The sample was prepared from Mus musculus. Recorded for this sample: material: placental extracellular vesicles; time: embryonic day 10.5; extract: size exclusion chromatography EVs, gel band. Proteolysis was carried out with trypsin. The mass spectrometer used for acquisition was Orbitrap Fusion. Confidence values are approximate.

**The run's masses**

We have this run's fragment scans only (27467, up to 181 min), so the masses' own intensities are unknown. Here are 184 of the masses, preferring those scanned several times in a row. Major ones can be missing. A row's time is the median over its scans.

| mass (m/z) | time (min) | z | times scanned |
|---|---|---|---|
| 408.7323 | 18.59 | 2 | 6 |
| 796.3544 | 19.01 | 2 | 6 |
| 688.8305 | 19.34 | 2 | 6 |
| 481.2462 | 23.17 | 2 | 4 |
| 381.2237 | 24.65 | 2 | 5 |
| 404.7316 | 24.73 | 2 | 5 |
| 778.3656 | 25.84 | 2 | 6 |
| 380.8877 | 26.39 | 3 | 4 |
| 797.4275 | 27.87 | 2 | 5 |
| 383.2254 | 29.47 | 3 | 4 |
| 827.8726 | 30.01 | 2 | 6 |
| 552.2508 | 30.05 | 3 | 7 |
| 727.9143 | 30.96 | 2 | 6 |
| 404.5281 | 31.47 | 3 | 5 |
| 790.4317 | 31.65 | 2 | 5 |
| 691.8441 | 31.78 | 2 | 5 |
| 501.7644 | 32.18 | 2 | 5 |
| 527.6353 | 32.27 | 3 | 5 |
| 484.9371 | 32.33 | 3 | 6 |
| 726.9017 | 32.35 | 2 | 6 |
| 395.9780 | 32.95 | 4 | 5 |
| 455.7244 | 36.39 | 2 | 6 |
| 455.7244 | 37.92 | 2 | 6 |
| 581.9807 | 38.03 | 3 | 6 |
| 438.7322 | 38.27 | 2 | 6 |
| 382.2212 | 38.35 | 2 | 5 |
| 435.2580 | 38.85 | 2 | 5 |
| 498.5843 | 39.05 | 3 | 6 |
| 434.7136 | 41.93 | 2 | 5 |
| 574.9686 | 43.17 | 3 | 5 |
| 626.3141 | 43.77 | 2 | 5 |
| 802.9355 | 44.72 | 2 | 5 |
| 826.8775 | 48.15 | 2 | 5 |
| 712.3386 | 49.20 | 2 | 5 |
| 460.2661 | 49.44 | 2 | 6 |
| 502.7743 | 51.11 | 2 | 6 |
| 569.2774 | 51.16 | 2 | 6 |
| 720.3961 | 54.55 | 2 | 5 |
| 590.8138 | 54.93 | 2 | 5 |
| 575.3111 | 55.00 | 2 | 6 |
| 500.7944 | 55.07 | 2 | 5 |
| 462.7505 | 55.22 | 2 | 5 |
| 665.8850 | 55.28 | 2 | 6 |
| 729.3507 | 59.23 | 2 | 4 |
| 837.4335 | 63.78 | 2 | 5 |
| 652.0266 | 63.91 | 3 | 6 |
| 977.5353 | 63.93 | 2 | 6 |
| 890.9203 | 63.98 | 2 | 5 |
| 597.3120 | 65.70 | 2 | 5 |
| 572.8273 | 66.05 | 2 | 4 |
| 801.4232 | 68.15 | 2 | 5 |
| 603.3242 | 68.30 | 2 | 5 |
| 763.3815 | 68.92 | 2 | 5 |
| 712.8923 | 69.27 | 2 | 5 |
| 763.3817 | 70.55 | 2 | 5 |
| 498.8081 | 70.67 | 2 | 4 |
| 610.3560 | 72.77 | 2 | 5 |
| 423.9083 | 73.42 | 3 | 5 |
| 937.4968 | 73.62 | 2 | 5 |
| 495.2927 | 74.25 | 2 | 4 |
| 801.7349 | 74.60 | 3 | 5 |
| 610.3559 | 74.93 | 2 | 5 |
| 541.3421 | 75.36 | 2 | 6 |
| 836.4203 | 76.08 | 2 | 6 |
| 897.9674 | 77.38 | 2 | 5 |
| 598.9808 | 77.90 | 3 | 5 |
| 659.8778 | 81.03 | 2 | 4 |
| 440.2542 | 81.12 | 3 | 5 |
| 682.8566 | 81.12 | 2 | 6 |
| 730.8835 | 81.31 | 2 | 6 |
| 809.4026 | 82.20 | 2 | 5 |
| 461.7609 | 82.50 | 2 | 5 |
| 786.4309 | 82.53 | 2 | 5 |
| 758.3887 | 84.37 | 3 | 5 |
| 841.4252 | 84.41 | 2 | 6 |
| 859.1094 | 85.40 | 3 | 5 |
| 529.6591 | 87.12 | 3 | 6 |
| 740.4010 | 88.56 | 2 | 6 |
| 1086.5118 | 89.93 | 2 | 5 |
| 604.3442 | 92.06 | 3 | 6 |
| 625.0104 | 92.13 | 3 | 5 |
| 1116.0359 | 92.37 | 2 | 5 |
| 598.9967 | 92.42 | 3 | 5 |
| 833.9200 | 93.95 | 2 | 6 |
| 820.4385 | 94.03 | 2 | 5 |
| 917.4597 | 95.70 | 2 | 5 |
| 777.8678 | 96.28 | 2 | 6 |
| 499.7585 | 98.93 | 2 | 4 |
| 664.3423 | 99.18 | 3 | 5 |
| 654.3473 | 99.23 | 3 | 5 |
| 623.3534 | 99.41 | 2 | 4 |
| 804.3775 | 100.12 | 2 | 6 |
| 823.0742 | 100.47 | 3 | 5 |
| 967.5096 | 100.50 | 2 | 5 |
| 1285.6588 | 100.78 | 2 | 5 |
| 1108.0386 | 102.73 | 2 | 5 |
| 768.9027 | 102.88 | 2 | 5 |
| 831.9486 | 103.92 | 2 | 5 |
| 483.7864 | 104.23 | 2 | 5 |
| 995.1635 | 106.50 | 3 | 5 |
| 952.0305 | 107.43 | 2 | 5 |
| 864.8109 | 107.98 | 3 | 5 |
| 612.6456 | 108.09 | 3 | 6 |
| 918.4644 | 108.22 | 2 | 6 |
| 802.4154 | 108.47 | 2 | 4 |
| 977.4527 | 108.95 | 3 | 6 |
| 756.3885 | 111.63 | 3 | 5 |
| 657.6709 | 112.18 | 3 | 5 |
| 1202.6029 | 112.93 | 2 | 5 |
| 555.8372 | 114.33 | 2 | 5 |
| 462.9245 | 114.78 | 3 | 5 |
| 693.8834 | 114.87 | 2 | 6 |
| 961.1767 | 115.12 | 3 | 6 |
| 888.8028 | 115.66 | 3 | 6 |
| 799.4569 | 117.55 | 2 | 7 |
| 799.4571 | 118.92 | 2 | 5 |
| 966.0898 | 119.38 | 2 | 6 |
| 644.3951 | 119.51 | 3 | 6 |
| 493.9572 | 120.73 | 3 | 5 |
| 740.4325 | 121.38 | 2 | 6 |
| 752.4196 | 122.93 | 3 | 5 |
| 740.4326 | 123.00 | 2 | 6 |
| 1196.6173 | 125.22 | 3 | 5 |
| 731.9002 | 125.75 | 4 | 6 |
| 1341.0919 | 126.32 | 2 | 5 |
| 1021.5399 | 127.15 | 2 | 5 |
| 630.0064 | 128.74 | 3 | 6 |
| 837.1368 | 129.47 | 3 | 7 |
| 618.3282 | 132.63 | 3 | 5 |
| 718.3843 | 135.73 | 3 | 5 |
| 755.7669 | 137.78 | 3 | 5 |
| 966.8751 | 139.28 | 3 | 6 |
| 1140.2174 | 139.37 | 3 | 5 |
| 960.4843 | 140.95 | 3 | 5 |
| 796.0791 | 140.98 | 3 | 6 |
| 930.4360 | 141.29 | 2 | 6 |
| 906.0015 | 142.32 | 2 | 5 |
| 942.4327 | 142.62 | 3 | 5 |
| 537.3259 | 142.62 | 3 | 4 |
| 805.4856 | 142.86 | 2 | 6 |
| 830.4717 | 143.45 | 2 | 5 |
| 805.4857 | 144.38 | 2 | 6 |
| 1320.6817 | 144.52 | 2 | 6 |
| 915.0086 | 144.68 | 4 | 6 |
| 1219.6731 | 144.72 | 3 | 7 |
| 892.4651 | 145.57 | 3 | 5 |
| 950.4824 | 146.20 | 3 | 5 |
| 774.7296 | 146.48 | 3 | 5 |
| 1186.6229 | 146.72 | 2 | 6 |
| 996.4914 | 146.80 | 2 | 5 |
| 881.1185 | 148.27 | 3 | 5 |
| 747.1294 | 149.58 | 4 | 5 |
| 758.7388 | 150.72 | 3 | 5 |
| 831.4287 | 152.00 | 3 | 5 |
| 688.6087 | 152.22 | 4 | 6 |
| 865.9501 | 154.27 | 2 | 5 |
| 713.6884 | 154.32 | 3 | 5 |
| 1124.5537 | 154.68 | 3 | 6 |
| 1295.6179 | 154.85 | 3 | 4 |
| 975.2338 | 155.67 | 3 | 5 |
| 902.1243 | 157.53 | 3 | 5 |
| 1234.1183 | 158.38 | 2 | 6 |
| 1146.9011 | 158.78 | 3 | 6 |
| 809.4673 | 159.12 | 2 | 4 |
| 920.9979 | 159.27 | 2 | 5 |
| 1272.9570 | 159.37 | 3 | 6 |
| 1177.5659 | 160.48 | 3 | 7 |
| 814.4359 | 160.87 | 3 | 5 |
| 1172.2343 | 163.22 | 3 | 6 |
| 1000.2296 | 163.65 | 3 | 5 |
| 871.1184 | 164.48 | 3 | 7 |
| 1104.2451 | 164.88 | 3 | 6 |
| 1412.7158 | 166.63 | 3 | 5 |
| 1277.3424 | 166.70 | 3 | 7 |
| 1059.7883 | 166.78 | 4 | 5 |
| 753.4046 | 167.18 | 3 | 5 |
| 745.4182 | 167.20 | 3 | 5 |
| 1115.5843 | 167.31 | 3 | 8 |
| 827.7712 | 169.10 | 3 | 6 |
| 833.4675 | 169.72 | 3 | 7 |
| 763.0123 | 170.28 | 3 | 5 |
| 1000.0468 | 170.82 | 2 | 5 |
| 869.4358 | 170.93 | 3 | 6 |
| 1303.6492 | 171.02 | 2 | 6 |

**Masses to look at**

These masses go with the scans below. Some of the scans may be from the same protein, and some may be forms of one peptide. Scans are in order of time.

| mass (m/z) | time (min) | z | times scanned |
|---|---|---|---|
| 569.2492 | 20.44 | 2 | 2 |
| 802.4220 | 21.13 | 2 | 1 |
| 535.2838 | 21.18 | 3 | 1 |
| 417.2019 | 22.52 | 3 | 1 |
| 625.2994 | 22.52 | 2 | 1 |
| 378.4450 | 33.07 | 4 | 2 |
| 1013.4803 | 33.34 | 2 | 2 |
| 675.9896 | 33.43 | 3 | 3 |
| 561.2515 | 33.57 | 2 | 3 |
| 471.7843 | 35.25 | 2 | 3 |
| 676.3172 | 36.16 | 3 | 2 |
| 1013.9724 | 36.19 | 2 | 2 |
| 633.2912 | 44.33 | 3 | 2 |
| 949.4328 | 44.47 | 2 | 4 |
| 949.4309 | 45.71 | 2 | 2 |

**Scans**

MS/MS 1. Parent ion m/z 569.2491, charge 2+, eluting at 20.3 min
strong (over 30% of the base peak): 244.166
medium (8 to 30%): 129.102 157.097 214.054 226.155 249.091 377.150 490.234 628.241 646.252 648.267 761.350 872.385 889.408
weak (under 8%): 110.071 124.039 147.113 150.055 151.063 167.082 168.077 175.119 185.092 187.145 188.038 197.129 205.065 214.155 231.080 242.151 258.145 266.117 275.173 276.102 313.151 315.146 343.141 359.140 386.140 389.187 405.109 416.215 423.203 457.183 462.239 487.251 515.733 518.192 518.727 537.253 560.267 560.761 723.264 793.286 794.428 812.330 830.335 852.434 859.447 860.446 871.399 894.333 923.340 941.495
Sequence: TM[+15.9949]QIC[+58.0055]AGDPK
Confidence in the match: 90%
From: Granzyme F (Gzmf, P08883)
Fragment matches: y2 244.166 | b2 249.091 | y6 648.267 | y8 889.408 | b3 377.150 | y7 761.350 | y8-NH3 872.385 | y2-H2O 226.155 | y1-H2O 129.102 | b4 490.234 | y1 147.113 | y8-H2O 871.399 | b2-CH4SO 185.092 | int(C[+58.0055]AGD) 405.109 | a4 462.239 | y5 487.251 | b8-CH4SO 830.335 | b3-CH4SO 313.151 | y4 416.215 | y9++ 518.727 | prec-CH4SO++ 537.253 | b8 894.333 | int(QI) 242.151 | b3-H2O 359.140 | b2-H2O 231.080 | int(QI-CO) 214.155 | int(M[+15.9949]QI) 389.187 | int(M[+15.9949]Q) 276.102

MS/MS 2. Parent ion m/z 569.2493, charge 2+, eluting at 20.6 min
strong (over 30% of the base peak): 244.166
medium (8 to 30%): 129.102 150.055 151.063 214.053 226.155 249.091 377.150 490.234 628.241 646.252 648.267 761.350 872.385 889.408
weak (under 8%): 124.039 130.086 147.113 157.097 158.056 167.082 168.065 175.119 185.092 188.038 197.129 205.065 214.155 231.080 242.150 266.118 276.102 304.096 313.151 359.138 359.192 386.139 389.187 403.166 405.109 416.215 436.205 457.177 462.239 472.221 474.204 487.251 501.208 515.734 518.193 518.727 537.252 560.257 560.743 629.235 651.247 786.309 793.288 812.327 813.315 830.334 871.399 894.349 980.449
Same precursor as scan 1 and at about the same time. Recurring here: that scan's y1, y2, y4, y5, y6, y7, y8 and y9++.
Sequence: TM[+15.9949]QIC[+58.0055]AGDPK
Confidence in the match: 90%
From: Granzyme F (Gzmf, P08883)
Fragment matches: y2 244.166 | y6 648.267 | b2 249.091 | y8 889.408 | b3 377.150 | y7 761.350 | y1-H2O 129.102 | y2-H2O 226.155 | y8-NH3 872.385 | b4 490.234 | y1 147.113 | int(C[+58.0055]AGD) 405.109 | y8-H2O 871.399 | b2-CH4SO 185.092 | y5 487.251 | a4 462.239 | b3-CH4SO 313.151 | y4 416.215 | b8-CH4SO 830.334 | int(QI-CO) 214.155 | prec-CH4SO++ 537.252 | int(M[+15.9949]Q) 276.102 | y9++ 518.727 | int(QI) 242.150 | b2-H2O 231.080 | int(M[+15.9949]QI) 389.187 | y8-H2O++ 436.205 | b3-H2O 359.138 | b5 651.247 | int(QIC[+58.0055]) 403.166 | prec-NH3++ 560.743 | y3 359.192 | int(QIC[+58.0055]A) 474.204 | y1-NH3 130.086 | b4-H2O 472.221

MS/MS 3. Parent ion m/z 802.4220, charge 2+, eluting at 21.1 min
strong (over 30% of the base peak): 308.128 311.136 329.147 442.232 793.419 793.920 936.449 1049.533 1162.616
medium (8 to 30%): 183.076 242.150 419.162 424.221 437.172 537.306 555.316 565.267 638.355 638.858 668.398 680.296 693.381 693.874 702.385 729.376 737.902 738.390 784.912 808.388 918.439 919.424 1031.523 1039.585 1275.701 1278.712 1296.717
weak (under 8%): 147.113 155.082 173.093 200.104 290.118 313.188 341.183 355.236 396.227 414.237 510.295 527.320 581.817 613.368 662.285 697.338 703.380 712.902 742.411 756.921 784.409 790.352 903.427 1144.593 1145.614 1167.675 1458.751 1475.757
Sequence: EAQLIIQKDKEC[+58.0055]K
Confidence in the match: 90%
From: Granzyme F (Gzmf, P08883)
Fragment matches: y8 1049.533 | prec-H2O++ isotope 793.920 | prec-H2O++ 793.419 | b3 329.147 | y9 1162.616 | b4 442.232 | b3-H2O 311.136 | y2 308.128 | y7 936.449 | b5 555.316 | y10 1275.701 | y4 565.267 | y6 808.388 | y7-NH3 919.424 | y5 680.296 | b4-H2O 424.221 | y11++ 702.385 | b11 1296.717 | y11-NH3++ 693.874 | b9 1039.585 | y3 437.172 | y12++ 737.902 | y11-H2O++ 693.381 | b12++ 729.376 | y10++ isotope 638.858 | y3-H2O 419.162 | b11-H2O 1278.712 | y7-H2O 918.439 | b5-H2O 537.306 | y10++ 638.355 | b2-H2O 183.076 | b6 668.398 | y8-H2O 1031.523 | int(QL) 242.150 | a4 414.237 | a5 527.320 | y1 147.113 | b10 1167.675 | int(AQ) 200.104 | y5-H2O 662.285 | y9++ 581.817 | int(AQL) 313.188 | y2-H2O 290.118 | int(QLI) 355.236 | a2 173.093

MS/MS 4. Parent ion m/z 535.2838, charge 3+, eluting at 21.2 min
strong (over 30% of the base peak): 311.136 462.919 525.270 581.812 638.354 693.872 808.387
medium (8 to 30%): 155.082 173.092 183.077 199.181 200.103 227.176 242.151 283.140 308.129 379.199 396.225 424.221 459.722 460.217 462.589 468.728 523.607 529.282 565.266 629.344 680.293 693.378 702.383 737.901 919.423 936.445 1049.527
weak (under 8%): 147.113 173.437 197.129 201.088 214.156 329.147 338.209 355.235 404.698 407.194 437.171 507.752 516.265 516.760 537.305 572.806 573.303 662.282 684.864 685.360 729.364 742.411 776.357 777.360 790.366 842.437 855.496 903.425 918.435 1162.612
The same neutral mass as scan 3, in a different charge state and at about the same time. The peaks in common include that scan's y6, y7, y8, y9, y9++, y10++, y11++ and y12++.
Sequence: EAQLIIQKDKEC[+58.0055]K
Confidence in the match: 90%
From: Granzyme F (Gzmf, P08883)
Fragment matches: y8++ 525.270 | b3-H2O 311.136 | y9++ 581.812 | y10++ 638.354 | y11-NH3++ 693.872 | y6 808.387 | prec-H2O+++ 529.282 | y2 308.129 | b2-H2O 183.077 | y7-NH3++ 460.217 | b4-H2O 424.221 | y7 936.445 | y8 1049.527 | int(LI-CO) 199.181 | y11++ 702.383 | y5 680.293 | a2 173.092 | y7++ 468.728 | y7-H2O++ 459.722 | y7-NH3 919.423 | int(QL) 242.151 | y11-H2O++ 693.378 | y4 565.266 | int(AQ) 200.103 | int(LI) 227.176 | y12++ 737.901 | y10-H2O++ 629.344 | y4++ 283.140 | y1 147.113 | y8-H2O++ 516.265 | y9-NH3++ 573.303 | b3 329.147 | y7-H2O 918.435 | y6++ 404.698 | y5-H2O 662.282 | b12++ 729.364 | b5-H2O 537.305 | b2 201.088 | y9-H2O++ 572.806 | y3 437.171 | y9 1162.612 | y8-NH3++ 516.760 | int(QLI) 355.235 | int(QL-CO) 214.156

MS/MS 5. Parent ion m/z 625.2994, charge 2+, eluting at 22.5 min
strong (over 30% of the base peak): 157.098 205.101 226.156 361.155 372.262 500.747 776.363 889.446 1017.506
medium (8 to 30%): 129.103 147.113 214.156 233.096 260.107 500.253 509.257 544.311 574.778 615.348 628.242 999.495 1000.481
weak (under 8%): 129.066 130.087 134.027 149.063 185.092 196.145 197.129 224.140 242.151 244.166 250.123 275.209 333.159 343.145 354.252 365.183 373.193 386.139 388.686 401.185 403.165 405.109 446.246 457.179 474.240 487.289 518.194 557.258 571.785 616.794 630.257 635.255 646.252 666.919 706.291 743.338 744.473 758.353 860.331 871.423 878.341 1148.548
Sequence: TMQIC[+58.0055]AGDPKK
Confidence in the match: 90%
From: Granzyme F (Gzmf, P08883)
Fragment matches: y3 372.262 | y7 776.363 | y8 889.446 | a2 205.101 | y9 1017.506 | b3 361.155 | y9-NH3++ 500.747 | int(PK) 226.156 | b2 233.096 | y9-NH3 1000.481 | y9-H2O++ 500.253 | y6 615.348 | y5 544.311 | y1-H2O 129.103 | y9++ 509.257 | int(QI-CO) 214.156 | y9-H2O 999.495 | y10++ 574.778 | int(MQ) 260.107 | y1 147.113 | b4 474.240 | int(QI) 242.151 | y3-H2O 354.252 | int(C[+58.0055]AGD) 405.109 | y2 275.209 | b8 878.341 | a4 446.246 | prec-NH3++ 616.794 | y7++ 388.686 | y7-H2O 758.353 | y1-NH3 130.087 | y4 487.289 | b5 635.255 | int(MQI) 373.193 | b3-H2O 343.145 | y10 1148.548 | b8-H2O 860.331 | a3 333.159 | b6 706.291 | int(AG) 129.066 | int(QIC[+58.0055]) 403.165

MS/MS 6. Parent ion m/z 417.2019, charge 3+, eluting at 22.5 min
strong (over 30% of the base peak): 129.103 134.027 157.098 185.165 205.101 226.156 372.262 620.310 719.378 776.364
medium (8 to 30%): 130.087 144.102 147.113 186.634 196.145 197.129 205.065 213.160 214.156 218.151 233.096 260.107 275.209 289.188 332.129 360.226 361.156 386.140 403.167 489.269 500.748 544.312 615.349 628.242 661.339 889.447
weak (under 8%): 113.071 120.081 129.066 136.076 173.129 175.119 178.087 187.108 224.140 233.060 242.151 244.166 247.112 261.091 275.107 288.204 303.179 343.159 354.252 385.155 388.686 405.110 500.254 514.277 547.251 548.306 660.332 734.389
The same neutral mass as scan 5, at another charge and at about the same time. Shared peaks include that scan's y1, y2, y3, y5, y6, y7, y7++ and y8.
Sequence: TMQIC[+58.0055]AGDPKK
Confidence in the match: 90%
From: Granzyme F (Gzmf, P08883)
Fragment matches: y3 372.262 | a2 205.101 | y1-H2O 129.103 | y7 776.364 | y6 615.349 | y1 147.113 | y3++ 186.634 | y5 544.312 | b3 361.156 | b2 233.096 | int(QIC[+58.0055]) 403.167 | y2 275.209 | y1-NH3 130.087 | y9-NH3++ 500.748 | y8 889.447 | int(C[+58.0055]AGD) 405.110 | y3-H2O 354.252 | y9-H2O++ 500.254 | y7++ 388.686

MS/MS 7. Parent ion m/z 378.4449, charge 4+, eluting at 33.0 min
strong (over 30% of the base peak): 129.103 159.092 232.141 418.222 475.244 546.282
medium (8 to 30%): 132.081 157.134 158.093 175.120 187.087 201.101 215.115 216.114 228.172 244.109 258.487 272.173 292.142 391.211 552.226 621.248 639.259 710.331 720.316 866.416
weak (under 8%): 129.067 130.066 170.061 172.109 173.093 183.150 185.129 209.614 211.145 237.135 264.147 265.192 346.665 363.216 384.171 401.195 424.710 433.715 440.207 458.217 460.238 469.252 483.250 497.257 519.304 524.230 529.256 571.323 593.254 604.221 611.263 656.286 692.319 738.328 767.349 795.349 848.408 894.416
Sequence: VKPGHVC[+58.0055]SVAGWGR
Confidence in the match: 90%
From: Granzyme F (Gzmf, P08883)
Fragment matches: y4 475.244 | y2 232.141 | immonium W 159.092 | y3 418.222 | y5 546.282 | y3-NH3++ 201.101 | int(PGHVC[+58.0055]S) 639.259 | int(PGHV) 391.211 | y1 175.120 | int(PGH) 292.142 | int(GW-CO) 216.114 | y2-NH3 215.115 | int(GW) 244.109 | int(PGHVC[+58.0055]) 552.226 | b2 228.172 | b8 866.416 | y1-NH3 158.093 | b8++ 433.715 | b8-H2O 848.408 | b8-H2O++ 424.710 | y5-NH3 529.256 | y3-NH3 401.195 | y4-NH3 458.217 | b5 519.304 | int(HV) 237.135 | b2-NH3 211.145 | y3++ 209.614 | b9++ 483.250 | int(AG) 129.067

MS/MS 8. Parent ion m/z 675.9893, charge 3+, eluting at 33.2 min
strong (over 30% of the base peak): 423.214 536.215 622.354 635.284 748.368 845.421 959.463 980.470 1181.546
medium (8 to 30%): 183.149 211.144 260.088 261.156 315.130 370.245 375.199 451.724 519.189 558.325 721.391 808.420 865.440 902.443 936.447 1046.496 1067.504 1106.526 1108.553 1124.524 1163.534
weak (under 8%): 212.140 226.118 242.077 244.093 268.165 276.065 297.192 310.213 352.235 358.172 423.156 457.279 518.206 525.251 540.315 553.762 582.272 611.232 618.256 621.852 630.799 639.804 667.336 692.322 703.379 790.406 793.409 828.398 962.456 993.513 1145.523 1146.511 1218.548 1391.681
Sequence: KIQSTYSGDSGGPLVC[+58.0055]NNK
Confidence in the match: 90%
From: Granzyme F (Gzmf, P08883)
Fragment matches: y4 536.215 | y5 635.284 | y7 845.421 | y7++ 423.214 | b12 1181.546 | y6 748.368 | y9 959.463 | b9 980.470 | y8 902.443 | b6 721.391 | int(PL-CO) 183.149 | b12-H2O 1163.534 | b3 370.245 | y3 375.199 | y10 1046.496 | b7 808.420 | b5 558.325 | int(SGD) 260.088 | int(PL) 211.144 | y2 261.156 | b11 1124.524 | y8++ 451.724 | b8 865.440 | b10 1067.504 | y4-NH3 519.189 | y7-NH3 828.398 | b6-H2O 703.379 | int(GPL) 268.165 | b12-H2O++ 582.272 | b14 1391.681 | b13-H2O++ 630.799 | b11-H2O++ 553.762 | y3-NH3 358.172 | b7-H2O 790.406 | b13++ 639.804 | y12 1218.548 | int(YSGD) 423.156 | b4 457.279 | y4-H2O 518.206 | int(SGD-H2O) 242.077 | b10-H2O++ 525.251 | y5-NH3 618.256 | b3-H2O 352.235 | b9-H2O 962.456 | int(C[+58.0055]N) 276.065 | int(PLV) 310.213 | b5-H2O 540.315

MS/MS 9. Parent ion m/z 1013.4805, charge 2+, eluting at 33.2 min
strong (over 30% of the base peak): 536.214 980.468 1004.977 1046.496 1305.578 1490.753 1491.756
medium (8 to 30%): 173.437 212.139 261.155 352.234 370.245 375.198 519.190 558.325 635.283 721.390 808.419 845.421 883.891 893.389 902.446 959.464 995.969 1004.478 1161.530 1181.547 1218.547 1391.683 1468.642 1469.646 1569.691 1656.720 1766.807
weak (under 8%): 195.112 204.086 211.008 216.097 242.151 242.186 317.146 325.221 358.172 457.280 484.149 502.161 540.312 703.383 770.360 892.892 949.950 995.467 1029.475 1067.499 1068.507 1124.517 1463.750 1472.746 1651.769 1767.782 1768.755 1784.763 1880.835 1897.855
Same neutral mass as scan 8, at another charge and at about the same time. The peaks in common include scan 8's y3, y4, y5, y7, y8, y9, y10 and y12.
Sequence: KIQSTYSGDSGGPLVC[+58.0055]NNK
Confidence in the match: 90%
From: Granzyme F (Gzmf, P08883)
Fragment matches: y4 536.214 | prec-NH3++ 1004.977 | y13 1305.578 | b15 isotope 1491.756 | b15 1490.753 | y10 1046.496 | b9 980.468 | y16 1656.720 | y14 isotope 1469.646 | y5 635.283 | y14 1468.642 | y12 1218.547 | y7 845.421 | b14 1391.683 | y3 375.198 | b12 1181.547 | y9 959.464 | prec-H2O++ 1004.478 | b6 721.390 | y15 1569.691 | y2 261.155 | b7 808.419 | b3 370.245 | y4-NH3 519.190 | y8 902.446 | b5 558.325 | y17-H2O++ 883.891 | y17++ isotope 893.389 | b3-H2O 352.234 | y11 1161.530 | b16 1651.769 | b6-H2O 703.383 | y17++ 892.892 | b10 isotope 1068.507 | b10 1067.499 | b15-H2O 1472.746 | b11 1124.517 | y3-NH3 358.172 | b5-H2O 540.312 | b4 457.280 | y17 1784.763 | int(QS) 216.097 | y18 1897.855 | int(QST) 317.146 | y10-NH3 1029.475 | y18-NH3 1880.835 | int(IQ) 242.151 | b2 242.186

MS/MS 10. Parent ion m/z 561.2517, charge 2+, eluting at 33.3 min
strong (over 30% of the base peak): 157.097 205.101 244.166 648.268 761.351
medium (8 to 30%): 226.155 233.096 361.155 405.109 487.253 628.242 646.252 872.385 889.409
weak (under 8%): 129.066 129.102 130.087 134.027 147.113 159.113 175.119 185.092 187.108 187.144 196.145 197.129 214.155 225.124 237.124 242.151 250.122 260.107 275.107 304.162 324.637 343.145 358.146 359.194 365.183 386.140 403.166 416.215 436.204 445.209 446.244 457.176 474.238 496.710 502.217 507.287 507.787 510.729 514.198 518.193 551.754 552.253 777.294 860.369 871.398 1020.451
Against scan 1, the neutral mass is about 15.99 Da lighter. Shared peaks include scan 1's y1, y2, y4, y5, y6, y7 and y8. Shifted by that mass, divided by the ion's charge: scan 1's b2 to 233.096, b3 to 361.155, b4 to 474.238, y9++ to 510.729.
Sequence: TMQIC[+58.0055]AGDPK
Confidence in the match: 90%
From: Granzyme F (Gzmf, P08883)
Fragment matches: y2 244.166 | a2 205.101 | y6 648.268 | y7 761.351 | y8 889.409 | b3 361.155 | b2 233.096 | y8-NH3 872.385 | y2-H2O 226.155 | int(C[+58.0055]AGD) 405.109 | y5 487.253 | y8-H2O 871.398 | y1-H2O 129.102 | y8-H2O++ 436.204 | y4 416.215 | int(MQ) 260.107 | int(QI-CO) 214.155 | y1 147.113 | int(QI) 242.151 | b4 474.238 | int(QIC[+58.0055]) 403.166 | int(IC[+58.0055]) 275.107 | y6++ 324.637 | y9++ 510.729 | y8++ 445.209 | y9 1020.451 | b3-H2O 343.145 | y3 359.194 | prec-H2O++ 552.253 | y1-NH3 130.087 | a4 446.244 | int(AG) 129.066 | y9-NH3++ 502.217

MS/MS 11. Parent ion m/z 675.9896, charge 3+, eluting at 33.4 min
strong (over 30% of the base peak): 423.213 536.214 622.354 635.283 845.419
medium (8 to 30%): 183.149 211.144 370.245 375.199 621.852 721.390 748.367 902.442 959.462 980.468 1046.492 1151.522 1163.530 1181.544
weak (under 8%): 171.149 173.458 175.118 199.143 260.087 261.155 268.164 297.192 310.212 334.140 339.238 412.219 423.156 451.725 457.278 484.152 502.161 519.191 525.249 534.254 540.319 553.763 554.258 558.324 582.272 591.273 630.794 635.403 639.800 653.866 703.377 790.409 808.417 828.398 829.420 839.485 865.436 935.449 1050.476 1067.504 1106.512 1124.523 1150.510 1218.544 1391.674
The same neutral mass as scan 9, in a different charge state and at about the same time. Shared peaks include scan 9's y3, y4, y5, y7, y8, y9, y10 and y12.
Sequence: KIQSTYSGDSGGPLVC[+58.0055]NNK
Confidence in the match: 90%
From: Granzyme F (Gzmf, P08883)
Fragment matches: y4 536.214 | y5 635.283 | y7++ 423.213 | y7 845.419 | b12 1181.544 | y6 748.367 | y9 959.462 | b9 980.468 | y8 902.442 | b6 721.390 | int(PL-CO) 183.149 | b3 370.245 | y3 375.199 | b12-H2O 1163.530 | int(PL) 211.144 | y10 1046.492 | b7 808.417 | b5 558.324 | int(SGD) 260.087 | y8++ 451.725 | b11 1124.523 | b8 865.436 | y2 261.155 | b6-H2O 703.377 | y7-NH3 828.398 | y4-NH3 519.191 | b10-H2O++ 525.249 | int(PLV) 310.212 | b14 1391.674 | b12-H2O++ 582.272 | b12++ 591.273 | b11-H2O 1106.512 | b10 1067.504 | b10-NH3 1050.476 | b7-H2O 790.409 | y12 1218.544 | b11-H2O++ 553.763 | b4 457.278 | b5-H2O 540.319 | int(GPL) 268.164 | b13-H2O++ 630.794 | int(YSGD) 423.156 | b10++ 534.254 | b13++ 639.800 | b11-NH3++ 554.258

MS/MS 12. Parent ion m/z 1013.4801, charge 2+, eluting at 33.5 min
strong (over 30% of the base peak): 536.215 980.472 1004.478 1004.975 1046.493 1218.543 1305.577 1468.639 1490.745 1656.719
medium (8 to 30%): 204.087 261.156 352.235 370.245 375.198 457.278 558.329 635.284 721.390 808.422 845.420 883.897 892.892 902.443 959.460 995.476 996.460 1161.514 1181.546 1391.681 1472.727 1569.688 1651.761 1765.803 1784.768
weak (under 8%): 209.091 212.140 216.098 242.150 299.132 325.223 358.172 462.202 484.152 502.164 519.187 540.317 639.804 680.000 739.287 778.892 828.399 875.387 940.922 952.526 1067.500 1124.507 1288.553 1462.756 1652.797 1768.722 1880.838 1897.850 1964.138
The same neutral mass as scan 8, at another charge and at about the same time. Recurring here: scan 8's y3, y4, y5, y7, y8, y9, y10 and y12.
Sequence: KIQSTYSGDSGGPLVC[+58.0055]NNK
Confidence in the match: 90%
From: Granzyme F (Gzmf, P08883)
Fragment matches: y4 536.215 | y13 1305.577 | b15 1490.745 | prec-NH3++ 1004.975 | y10 1046.493 | b9 980.472 | y14 1468.639 | y16 1656.719 | y12 1218.543 | prec-H2O++ 1004.478 | b14 1391.681 | y5 635.284 | y9 959.460 | b12 1181.546 | y7 845.420 | y15 1569.688 | y8 902.443 | y3 375.198 | b16 1651.761 | b3 370.245 | b6 721.390 | y2 261.156 | y17-H2O++ 883.897 | b7 808.422 | y17++ 892.892 | b5 558.329 | b4 457.278 | y17 1784.768 | y11 1161.514 | b15-H2O 1472.727 | b17 1765.803 | b3-H2O 352.235 | a15 1462.756 | y18-NH3 1880.838 | y4-NH3 519.187 | b5-H2O 540.317 | y13-NH3 1288.553 | b10 1067.500 | y7-NH3 828.399 | y18 1897.850 | b13++ 639.804 | y18-NH3++ 940.922 | y3-NH3 358.172 | int(QS) 216.098 | int(IQ) 242.150 | int(SGGP) 299.132

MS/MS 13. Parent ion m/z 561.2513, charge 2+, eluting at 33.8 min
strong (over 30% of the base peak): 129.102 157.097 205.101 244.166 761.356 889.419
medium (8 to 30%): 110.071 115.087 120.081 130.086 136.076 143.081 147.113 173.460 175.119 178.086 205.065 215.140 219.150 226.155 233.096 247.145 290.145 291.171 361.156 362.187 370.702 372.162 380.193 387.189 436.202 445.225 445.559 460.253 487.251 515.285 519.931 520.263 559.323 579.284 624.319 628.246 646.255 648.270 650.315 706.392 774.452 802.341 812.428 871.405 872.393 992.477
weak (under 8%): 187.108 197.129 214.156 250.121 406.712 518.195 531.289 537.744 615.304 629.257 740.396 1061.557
The same precursor as scan 10. Shared peaks include that scan's b2, b3, y1, y2, y5, y6, y7 and y8.
Sequence: TMQIC[+58.0055]AGDPK
Confidence in the match: 90%
From: Granzyme F (Gzmf, P08883)
Fragment matches: y2 244.166 | y1-H2O 129.102 | a2 205.101 | y8 889.419 | y7 761.356 | y6 648.270 | y1 147.113 | y8-NH3 872.393 | b3 361.156 | b2 233.096 | y1-NH3 130.086 | y8-H2O 871.405 | y2-H2O 226.155 | y8-H2O++ 436.202 | y5 487.251

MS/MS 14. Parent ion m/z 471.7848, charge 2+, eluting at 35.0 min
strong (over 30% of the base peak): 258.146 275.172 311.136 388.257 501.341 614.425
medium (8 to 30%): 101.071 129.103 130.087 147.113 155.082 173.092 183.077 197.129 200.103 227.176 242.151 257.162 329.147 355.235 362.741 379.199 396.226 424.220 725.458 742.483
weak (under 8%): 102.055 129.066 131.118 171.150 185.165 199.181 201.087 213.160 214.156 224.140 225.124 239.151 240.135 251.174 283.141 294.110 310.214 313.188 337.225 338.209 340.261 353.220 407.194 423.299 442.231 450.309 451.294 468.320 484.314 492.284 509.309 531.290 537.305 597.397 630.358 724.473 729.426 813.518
Against scan 3, the neutral mass is about 661.27 Da lighter. Shared peaks include scan 3's b3, b4 and y1. Moved by the same mass, divided by the ion's charge: that scan's y7 to 275.172 (y2 here), y8 to 388.257 (y3 here), y9 to 501.341 (y4 here), y9++ to 251.174 (y4++ here), y10 to 614.425 (y5 here).
Sequence: EAQLIIQK
Confidence in the match: 99%
From: Granzyme F (Gzmf, P08883)
Fragment matches: b3-H2O 311.136 | y3 388.257 | y4 501.341 | y5 614.425 | y2-NH3 258.146 | y2 275.172 | b2-H2O 183.077 | immonium Q 101.071 | y1 147.113 | int(QL) 242.151 | a2 173.092 | b4-H2O 424.220 | y2-H2O 257.162 | y6-NH3 725.458 | int(AQ) 200.103 | y6 742.483 | int(QLI) 355.235 | int(LI) 227.176 | y1-NH3 130.087 | y1-H2O 129.103 | b3 329.147 | int(LI-CO) 199.181 | b2 201.087 | a1 102.055 | b5-H2O 537.305 | b4 442.231 | int(QL-CO) 214.156 | int(QLII) 468.320 | y4-NH3 484.314 | int(LII) 340.261 | y7 813.518 | y5-NH3 597.397 | int(AQL) 313.188 | y4++ 251.174

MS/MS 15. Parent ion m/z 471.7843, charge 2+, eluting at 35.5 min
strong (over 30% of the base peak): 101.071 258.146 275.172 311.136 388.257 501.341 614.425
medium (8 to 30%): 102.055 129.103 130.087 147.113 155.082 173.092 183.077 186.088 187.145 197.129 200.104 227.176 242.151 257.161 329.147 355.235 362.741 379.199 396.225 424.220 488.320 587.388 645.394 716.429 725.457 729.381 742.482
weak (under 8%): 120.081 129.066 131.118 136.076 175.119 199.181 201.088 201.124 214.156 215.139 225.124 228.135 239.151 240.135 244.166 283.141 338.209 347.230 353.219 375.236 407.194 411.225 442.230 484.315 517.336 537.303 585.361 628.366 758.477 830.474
The same precursor as scan 14 and at about the same time. Recurring here: that scan's b3, b4, y1, y2, y3, y4, y5 and y6.
Sequence: EAQLIIQK
Confidence in the match: 99%
From: Granzyme F (Gzmf, P08883)
Fragment matches: b3-H2O 311.136 | y3 388.257 | y4 501.341 | y5 614.425 | y2-NH3 258.146 | y2 275.172 | immonium Q 101.071 | b2-H2O 183.077 | y1 147.113 | int(QL) 242.151 | b4-H2O 424.220 | a2 173.092 | y1-H2O 129.103 | y2-H2O 257.161 | y6-NH3 725.457 | int(AQ) 200.104 | int(QLI) 355.235 | int(LI) 227.176 | y6 742.482 | y1-NH3 130.087 | b3 329.147 | a1 102.055 | int(LI-CO) 199.181 | b2 201.088 | int(QL-CO) 214.156 | b5-H2O 537.303 | b4 442.230 | y4-NH3 484.315

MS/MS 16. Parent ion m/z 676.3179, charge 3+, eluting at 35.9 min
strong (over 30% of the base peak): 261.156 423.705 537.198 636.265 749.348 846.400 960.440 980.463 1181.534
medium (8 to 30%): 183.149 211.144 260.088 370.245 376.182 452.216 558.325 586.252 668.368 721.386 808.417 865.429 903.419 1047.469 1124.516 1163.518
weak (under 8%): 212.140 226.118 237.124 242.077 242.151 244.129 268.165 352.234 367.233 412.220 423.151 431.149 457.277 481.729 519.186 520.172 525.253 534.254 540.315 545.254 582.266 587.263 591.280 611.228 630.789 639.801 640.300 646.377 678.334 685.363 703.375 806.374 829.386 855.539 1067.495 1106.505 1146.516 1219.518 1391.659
Relative to scan 11, the neutral mass is about 0.98 Da heavier. Shared peaks include that scan's b10, b10++, b11, b12, b12++, b13++, b14 and y2. Moved by the same mass: scan 11's y3 to 376.182, y4 to 537.198, y5 to 636.265, y6 to 749.348, y7 to 846.400.
Sequence: KIQSTYSGDSGGPLVC[+58.0055]N[+0.9840]NK
Confidence in the match: 85%
From: Granzyme F (Gzmf, P08883)
Fragment matches: y4 537.198 | y5 636.265 | y7 846.400 | y7++ 423.705 | y9 960.440 | b12 1181.534 | y2 261.156 | b9 980.463 | y6 749.348 | y8 903.419 | b6 721.386 | b3 370.245 | b12-H2O 1163.518 | y10 1047.469 | int(PL-CO) 183.149 | b5 558.325 | int(PL) 211.144 | y3 376.182 | b7 808.417 | int(SGD) 260.088 | int(PLVC[+58.0055]N[+0.9840]) 586.252 | b11 1124.516 | b8 865.429 | y8++ 452.216 | b9-H2O++ 481.729 | b5-H2O 540.315 | int(GPL) 268.165 | y4-NH3 520.172 | b4 457.277 | b14 1391.659 | b10 1067.495 | b6-H2O 703.375 | b3-H2O 352.234 | y2-NH3 244.129 | y12 1219.518 | int(SGD-H2O) 242.077 | b13++ isotope 640.300 | b12++ 591.280 | b11-H2O 1106.505 | int(PLVC[+58.0055]N[+0.9840]) isotope 587.263 | b12-H2O++ 582.266 | b10++ 534.254 | y4-H2O 519.186 | int(IQ) 242.151 | int(YSGD) 423.151 | b13++ 639.801 | b13-H2O++ 630.789 | int(GPLV) 367.233 | b10-H2O++ 525.253

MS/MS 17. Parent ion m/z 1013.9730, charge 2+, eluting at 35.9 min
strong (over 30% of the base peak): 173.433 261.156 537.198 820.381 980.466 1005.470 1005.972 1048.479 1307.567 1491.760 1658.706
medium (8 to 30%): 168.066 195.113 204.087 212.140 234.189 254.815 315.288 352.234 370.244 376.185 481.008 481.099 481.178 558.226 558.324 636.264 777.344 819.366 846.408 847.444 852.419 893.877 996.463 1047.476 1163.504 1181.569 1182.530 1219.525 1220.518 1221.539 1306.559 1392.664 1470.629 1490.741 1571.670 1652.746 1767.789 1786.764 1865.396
Same neutral mass as scan 16, in a different charge state and at about the same time. Shared peaks include scan 16's b9, y2, y3, y4, y5, y7, y10 and y12.
Sequence: KIQSTYSGDSGGPLVC[+58.0055]N[+0.9840]NK
Confidence in the match: 85%
From: Granzyme F (Gzmf, P08883)
Fragment matches: y4 537.198 | prec-NH3++ isotope 1005.972 | y2 261.156 | prec-NH3++ 1005.470 | b15 isotope 1491.760 | b9 980.466 | y10 1047.476 | y5 636.264 | y12 isotope 1220.518 | y13 1306.559 | b15 1490.741 | y3 376.185 | y12 1219.525 | y7 846.408 | b3 370.244 | b5 558.324 | y12 2nd isotope 1221.539 | b3-H2O 352.234

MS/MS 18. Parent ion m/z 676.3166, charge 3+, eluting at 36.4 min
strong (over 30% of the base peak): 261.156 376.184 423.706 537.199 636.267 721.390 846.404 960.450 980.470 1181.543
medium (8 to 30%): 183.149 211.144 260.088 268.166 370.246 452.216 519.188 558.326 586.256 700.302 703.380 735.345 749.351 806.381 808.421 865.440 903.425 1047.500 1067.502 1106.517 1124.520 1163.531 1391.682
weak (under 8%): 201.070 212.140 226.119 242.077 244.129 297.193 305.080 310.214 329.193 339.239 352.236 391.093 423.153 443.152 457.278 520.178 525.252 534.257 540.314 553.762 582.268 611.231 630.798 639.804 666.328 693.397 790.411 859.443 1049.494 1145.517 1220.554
The same neutral mass as scan 17, at another charge. Shared peaks include that scan's b3, b5, b9, y2, y3, y4, y5 and y7.
Sequence: KIQSTYSGDSGGPLVC[+58.0055]N[+0.9840]NK
Confidence in the match: 85%
From: Granzyme F (Gzmf, P08883)
Fragment matches: y4 537.199 | y2 261.156 | y7++ 423.706 | y5 636.267 | y7 846.404 | b12 1181.543 | b9 980.470 | y9 960.450 | y3 376.184 | b6 721.390 | y6 749.351 | y8 903.425 | int(PLVC[+58.0055]N[+0.9840]) 586.256 | b12-H2O 1163.531 | b3 370.246 | int(PL-CO) 183.149 | b5 558.326 | int(PL) 211.144 | b11 1124.520 | b7 808.421 | int(SGD) 260.088 | b8 865.440 | y4-H2O 519.188 | b11-H2O 1106.517 | y8++ 452.216 | b10 1067.502 | int(PLVC[+58.0055]N[+0.9840]N) 700.302 | b6-H2O 703.380 | int(GPL) 268.166 | b14 1391.682 | b12-H2O++ 582.268 | b13++ 639.804 | y2-NH3 244.129 | b5-H2O 540.314 | b4 457.278 | int(YSGD) 423.153 | b13-H2O++ 630.798 | int(PLV) 310.214 | b11-H2O++ 553.762 | b10-H2O++ 525.252 | b10++ 534.257 | b7-H2O 790.411 | int(C[+58.0055]N[+0.9840]N) 391.093 | int(SGD-H2O) 242.077 | b3-H2O 352.236 | b10-H2O 1049.494 | a6 693.397

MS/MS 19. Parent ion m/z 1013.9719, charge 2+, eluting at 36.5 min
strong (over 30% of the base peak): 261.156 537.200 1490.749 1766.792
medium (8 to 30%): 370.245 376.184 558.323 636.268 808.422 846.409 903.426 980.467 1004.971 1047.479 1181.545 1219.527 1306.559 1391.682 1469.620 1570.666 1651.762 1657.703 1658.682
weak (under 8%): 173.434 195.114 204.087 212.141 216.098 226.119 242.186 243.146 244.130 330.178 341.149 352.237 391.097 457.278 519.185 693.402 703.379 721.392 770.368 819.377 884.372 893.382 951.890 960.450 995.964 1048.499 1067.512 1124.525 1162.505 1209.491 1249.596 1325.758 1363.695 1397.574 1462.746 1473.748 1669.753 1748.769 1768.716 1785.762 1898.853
The same neutral mass as scan 18, in a different charge state and at about the same time. The peaks in common include that scan's b14, y2, y3, y4, y5, y7, y8 and y9.
Sequence: KIQSTYSGDSGGPLVC[+58.0055]N[+0.9840]NK
Confidence in the match: 90%
From: Granzyme F (Gzmf, P08883)
Fragment matches: y2 261.156 | b17 1766.792 | y4 537.200 | b15 1490.749 | y13 1306.559 | y3 376.184 | y10 1047.479 | prec-H2O++ 1004.971 | y16 1657.703 | b9 980.467 | b14 1391.682 | y12 1219.527 | y14 1469.620 | y5 636.268 | b12 1181.545 | b16 1651.762 | y7 846.409 | b3 370.245 | y15 1570.666 | y16 isotope 1658.682 | b7 808.422 | y8 903.426 | b5 558.323 | y9 960.450 | b6 721.392 | y11 1162.505 | y17-NH3 1768.716 | y4-H2O 519.185 | b3-H2O 352.237 | a14 1363.695 | b10 1067.512 | b11 1124.525 | b6-H2O 703.379 | y2-NH3 244.130 | y10 isotope 1048.499 | y17++ 893.382 | b4 457.278 | a15 1462.746 | y17 1785.762 | y17-H2O++ 884.372 | int(C[+58.0055]N[+0.9840]N) 391.097 | a6 693.402 | y2-H2O 243.146 | y18 1898.853 | b2 242.186 | int(QS) 216.098 | b17-H2O 1748.769

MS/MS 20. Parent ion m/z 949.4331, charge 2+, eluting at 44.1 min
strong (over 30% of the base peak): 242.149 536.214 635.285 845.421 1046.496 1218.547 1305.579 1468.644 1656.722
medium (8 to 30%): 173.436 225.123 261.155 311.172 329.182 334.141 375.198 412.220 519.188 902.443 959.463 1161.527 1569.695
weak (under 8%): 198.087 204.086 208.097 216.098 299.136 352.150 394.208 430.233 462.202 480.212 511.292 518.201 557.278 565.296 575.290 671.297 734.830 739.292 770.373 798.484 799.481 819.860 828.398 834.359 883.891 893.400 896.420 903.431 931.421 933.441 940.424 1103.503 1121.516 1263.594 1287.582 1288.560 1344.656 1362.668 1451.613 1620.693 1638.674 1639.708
Relative to scan 12, this peptide measures about 128.09 Da lighter. Recurring here: that scan's y9, y10, y11, y12, y13, y14, y15 and y16. Shifted by that mass: that scan's b3 to 242.149 (b2 here), b4 to 329.182 (b3 here), b5 to 430.233 (b4 here), b14 to 1263.594 (b13 here), b15 to 1362.668 (b14 here).
Sequence: IQSTYSGDSGGPLVC[+58.0055]NNK
Confidence in the match: 90%
From: Granzyme F (Gzmf, P08883)
Fragment matches: y4 536.214 | y13 1305.579 | y16 1656.722 | b2 242.149 | y12 1218.547 | y14 1468.644 | y10 1046.496 | y7 845.421 | y5 635.285 | y9 959.463 | y8 902.443 | y15 1569.695 | b4-H2O 412.220 | y3 375.198 | b2-NH3 225.123 | y11 1161.527 | b3 329.182 | y2 261.155 | y4-NH3 519.188 | int(STY-H2O) 334.141 | b3-H2O 311.172 | y17-H2O++ 883.891 | y16-NH3 1639.708 | y13-NH3 1288.560 | y8 isotope 903.431 | int(QS) 216.098 | b14 1362.668 | y13-H2O 1287.582 | b8-H2O 834.359 | b13 1263.594 | int(STY) 352.150 | y4-H2O 518.201 | b4 430.233 | int(SGGP) 299.136 | b16-NH3 1620.693 | y7-NH3 828.398 | int(QS-H2O) 198.087 | y16-H2O++ 819.860 | y14-NH3 1451.613 | prec-H2O++ 940.424 | b5-H2O 575.290 | b14-H2O 1344.656 | y14++ 734.830 | int(QSTY) 480.212

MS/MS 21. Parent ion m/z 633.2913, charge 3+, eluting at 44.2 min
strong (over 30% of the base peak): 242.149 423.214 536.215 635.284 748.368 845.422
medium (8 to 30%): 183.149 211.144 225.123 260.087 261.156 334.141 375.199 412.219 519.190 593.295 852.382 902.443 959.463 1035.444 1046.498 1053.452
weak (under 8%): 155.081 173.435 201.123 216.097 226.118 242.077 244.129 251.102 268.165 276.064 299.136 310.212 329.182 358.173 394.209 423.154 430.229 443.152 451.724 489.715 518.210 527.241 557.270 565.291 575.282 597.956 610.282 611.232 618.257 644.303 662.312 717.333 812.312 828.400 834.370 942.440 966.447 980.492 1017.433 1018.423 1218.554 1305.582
The same neutral mass as scan 20, in a different charge state and at about the same time. Shared peaks include scan 20's y4, y5, y7, y8, y9, y10, y12 and y13.
Sequence: IQSTYSGDSGGPLVC[+58.0055]NNK
Confidence in the match: 90%
From: Granzyme F (Gzmf, P08883)
Fragment matches: y4 536.215 | y5 635.284 | y7 845.422 | y7++ 423.214 | y6 748.368 | b2 242.149 | y9 959.463 | y8 902.443 | int(PL-CO) 183.149 | y3 375.199 | b11 1053.452 | b11-H2O 1035.444 | y10 1046.498 | int(PL) 211.144 | b4-H2O 412.219 | y2 261.156 | y4-NH3 519.190 | b8 852.382 | int(SGD) 260.087 | b2-NH3 225.123 | b5 593.295 | y8++ 451.724 | y7-NH3 828.400 | int(GP) 155.081 | b3 329.182 | y12 1218.554 | y5-NH3 618.257 | y4-H2O 518.210 | int(SGD-H2O) 242.077 | b5-H2O 575.282 | int(GPL) 268.165 | y13 1305.582 | b6-H2O 662.312 | int(YSGD) 423.154 | b8-H2O 834.370 | y9-NH3 942.440 | y3-NH3 358.173 | int(PLV) 310.212 | b4 430.229 | int(QS) 216.097 | int(C[+58.0055]N) 276.064 | y2-NH3 244.129 | a5 565.291 | int(YS) 251.102 | int(SGGP) 299.136

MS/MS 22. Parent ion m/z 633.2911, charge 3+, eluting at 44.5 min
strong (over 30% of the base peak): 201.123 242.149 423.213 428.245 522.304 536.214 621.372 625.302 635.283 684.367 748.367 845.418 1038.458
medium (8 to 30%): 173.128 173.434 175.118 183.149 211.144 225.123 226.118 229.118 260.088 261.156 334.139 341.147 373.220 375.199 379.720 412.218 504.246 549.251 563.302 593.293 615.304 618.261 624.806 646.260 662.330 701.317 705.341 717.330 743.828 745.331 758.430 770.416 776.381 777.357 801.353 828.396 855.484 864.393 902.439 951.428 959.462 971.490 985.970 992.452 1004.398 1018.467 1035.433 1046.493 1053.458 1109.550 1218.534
The same neutral mass as scan 20, at another charge and at about the same time. Recurring here: scan 20's y3, y4, y5, y7, y8, y9, y10 and y12.
Sequence: IQSTYSGDSGGPLVC[+58.0055]NNK
Confidence in the match: 90%
From: Granzyme F (Gzmf, P08883)
Fragment matches: y4 536.214 | y5 635.283 | y7++ 423.213 | y7 845.418 | y6 748.367 | b2 242.149 | y8 902.439 | int(PL-CO) 183.149 | y9 959.462 | y5-NH3 618.261 | b11 1053.458 | y3 375.199 | b11-H2O 1035.433 | int(PL) 211.144 | y10 1046.493 | b5 593.293 | b4-H2O 412.218 | int(SGD) 260.088 | b2-NH3 225.123 | y2 261.156 | y12 1218.534 | y7-NH3 828.396

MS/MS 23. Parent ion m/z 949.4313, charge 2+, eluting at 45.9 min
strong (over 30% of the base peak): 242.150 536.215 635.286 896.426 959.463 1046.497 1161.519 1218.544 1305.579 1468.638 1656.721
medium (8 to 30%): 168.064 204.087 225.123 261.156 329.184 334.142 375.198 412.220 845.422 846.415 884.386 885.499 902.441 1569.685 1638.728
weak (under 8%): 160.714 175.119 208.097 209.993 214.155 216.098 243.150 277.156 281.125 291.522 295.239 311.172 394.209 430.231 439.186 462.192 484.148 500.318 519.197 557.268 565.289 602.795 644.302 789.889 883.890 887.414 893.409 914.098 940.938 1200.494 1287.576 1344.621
Same neutral mass as scan 22, in a different charge state. The peaks in common include scan 22's y3, y4, y5, y7, y8, y9, y10 and y12.
Sequence: IQSTYSGDSGGPLVC[+58.0055]NNK
Confidence in the match: 90%
From: Granzyme F (Gzmf, P08883)
Fragment matches: y13 1305.579 | y4 536.215 | y12 1218.544 | b2 242.150 | y10 1046.497 | y16 1656.721 | y14 1468.638 | y9 959.463 | y11 1161.519 | y5 635.286 | y7 845.422 | b4-H2O 412.220 | b3 329.184 | b2-NH3 225.123 | y8 902.441 | y15 1569.685 | y17-NH3++ 884.386 | y3 375.198 | y7 isotope 846.415 | y2 261.156 | int(QS) 216.098 | y17-H2O++ 883.890 | b3-H2O 311.172 | y13-H2O 1287.576 | int(STYS) 439.186 | y2-H2O 243.150 | a2 214.155 | b4 430.231

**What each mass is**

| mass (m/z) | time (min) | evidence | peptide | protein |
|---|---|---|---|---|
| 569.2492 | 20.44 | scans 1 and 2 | TM[+15.9949]QIC[+58.0055]AGDPK | Gzmf |
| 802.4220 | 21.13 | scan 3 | EAQLIIQKDKEC[+58.0055]K | Gzmf |
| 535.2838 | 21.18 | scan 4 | EAQLIIQKDKEC[+58.0055]K | Gzmf |
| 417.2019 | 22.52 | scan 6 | TMQIC[+58.0055]AGDPKK | Gzmf |
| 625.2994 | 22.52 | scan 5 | TMQIC[+58.0055]AGDPKK | Gzmf |
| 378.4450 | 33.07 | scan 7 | VKPGHVC[+58.0055]SVAGWGR | Gzmf |
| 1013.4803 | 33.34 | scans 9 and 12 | KIQSTYSGDSGGPLVC[+58.0055]NNK | Gzmf |
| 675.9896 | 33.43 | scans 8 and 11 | KIQSTYSGDSGGPLVC[+58.0055]NNK | Gzmf |
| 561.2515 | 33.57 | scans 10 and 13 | TMQIC[+58.0055]AGDPK | Gzmf |
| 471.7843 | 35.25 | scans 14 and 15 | EAQLIIQK | Gzmf |
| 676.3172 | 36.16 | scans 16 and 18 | KIQSTYSGDSGGPLVC[+58.0055]N[+0.9840]NK | Gzmf |
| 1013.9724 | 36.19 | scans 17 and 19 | KIQSTYSGDSGGPLVC[+58.0055]N[+0.9840]NK | Gzmf |
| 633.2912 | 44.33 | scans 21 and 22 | IQSTYSGDSGGPLVC[+58.0055]NNK | Gzmf |
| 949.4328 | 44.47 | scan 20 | IQSTYSGDSGGPLVC[+58.0055]NNK | Gzmf |
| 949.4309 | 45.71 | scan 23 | IQSTYSGDSGGPLVC[+58.0055]NNK | Gzmf |

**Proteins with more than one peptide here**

- Scans 1, 2, 3, 4, 5, 6, 7, 8, 9, 10, 11, 12, 13, 14, 15, 16, 17, 18, 19, 20, 21, 22 and 23: 7 peptides of Granzyme F (Gzmf, P08883). These scans cover residues 137-150, 164-176 and 185-213 of its 248 residues.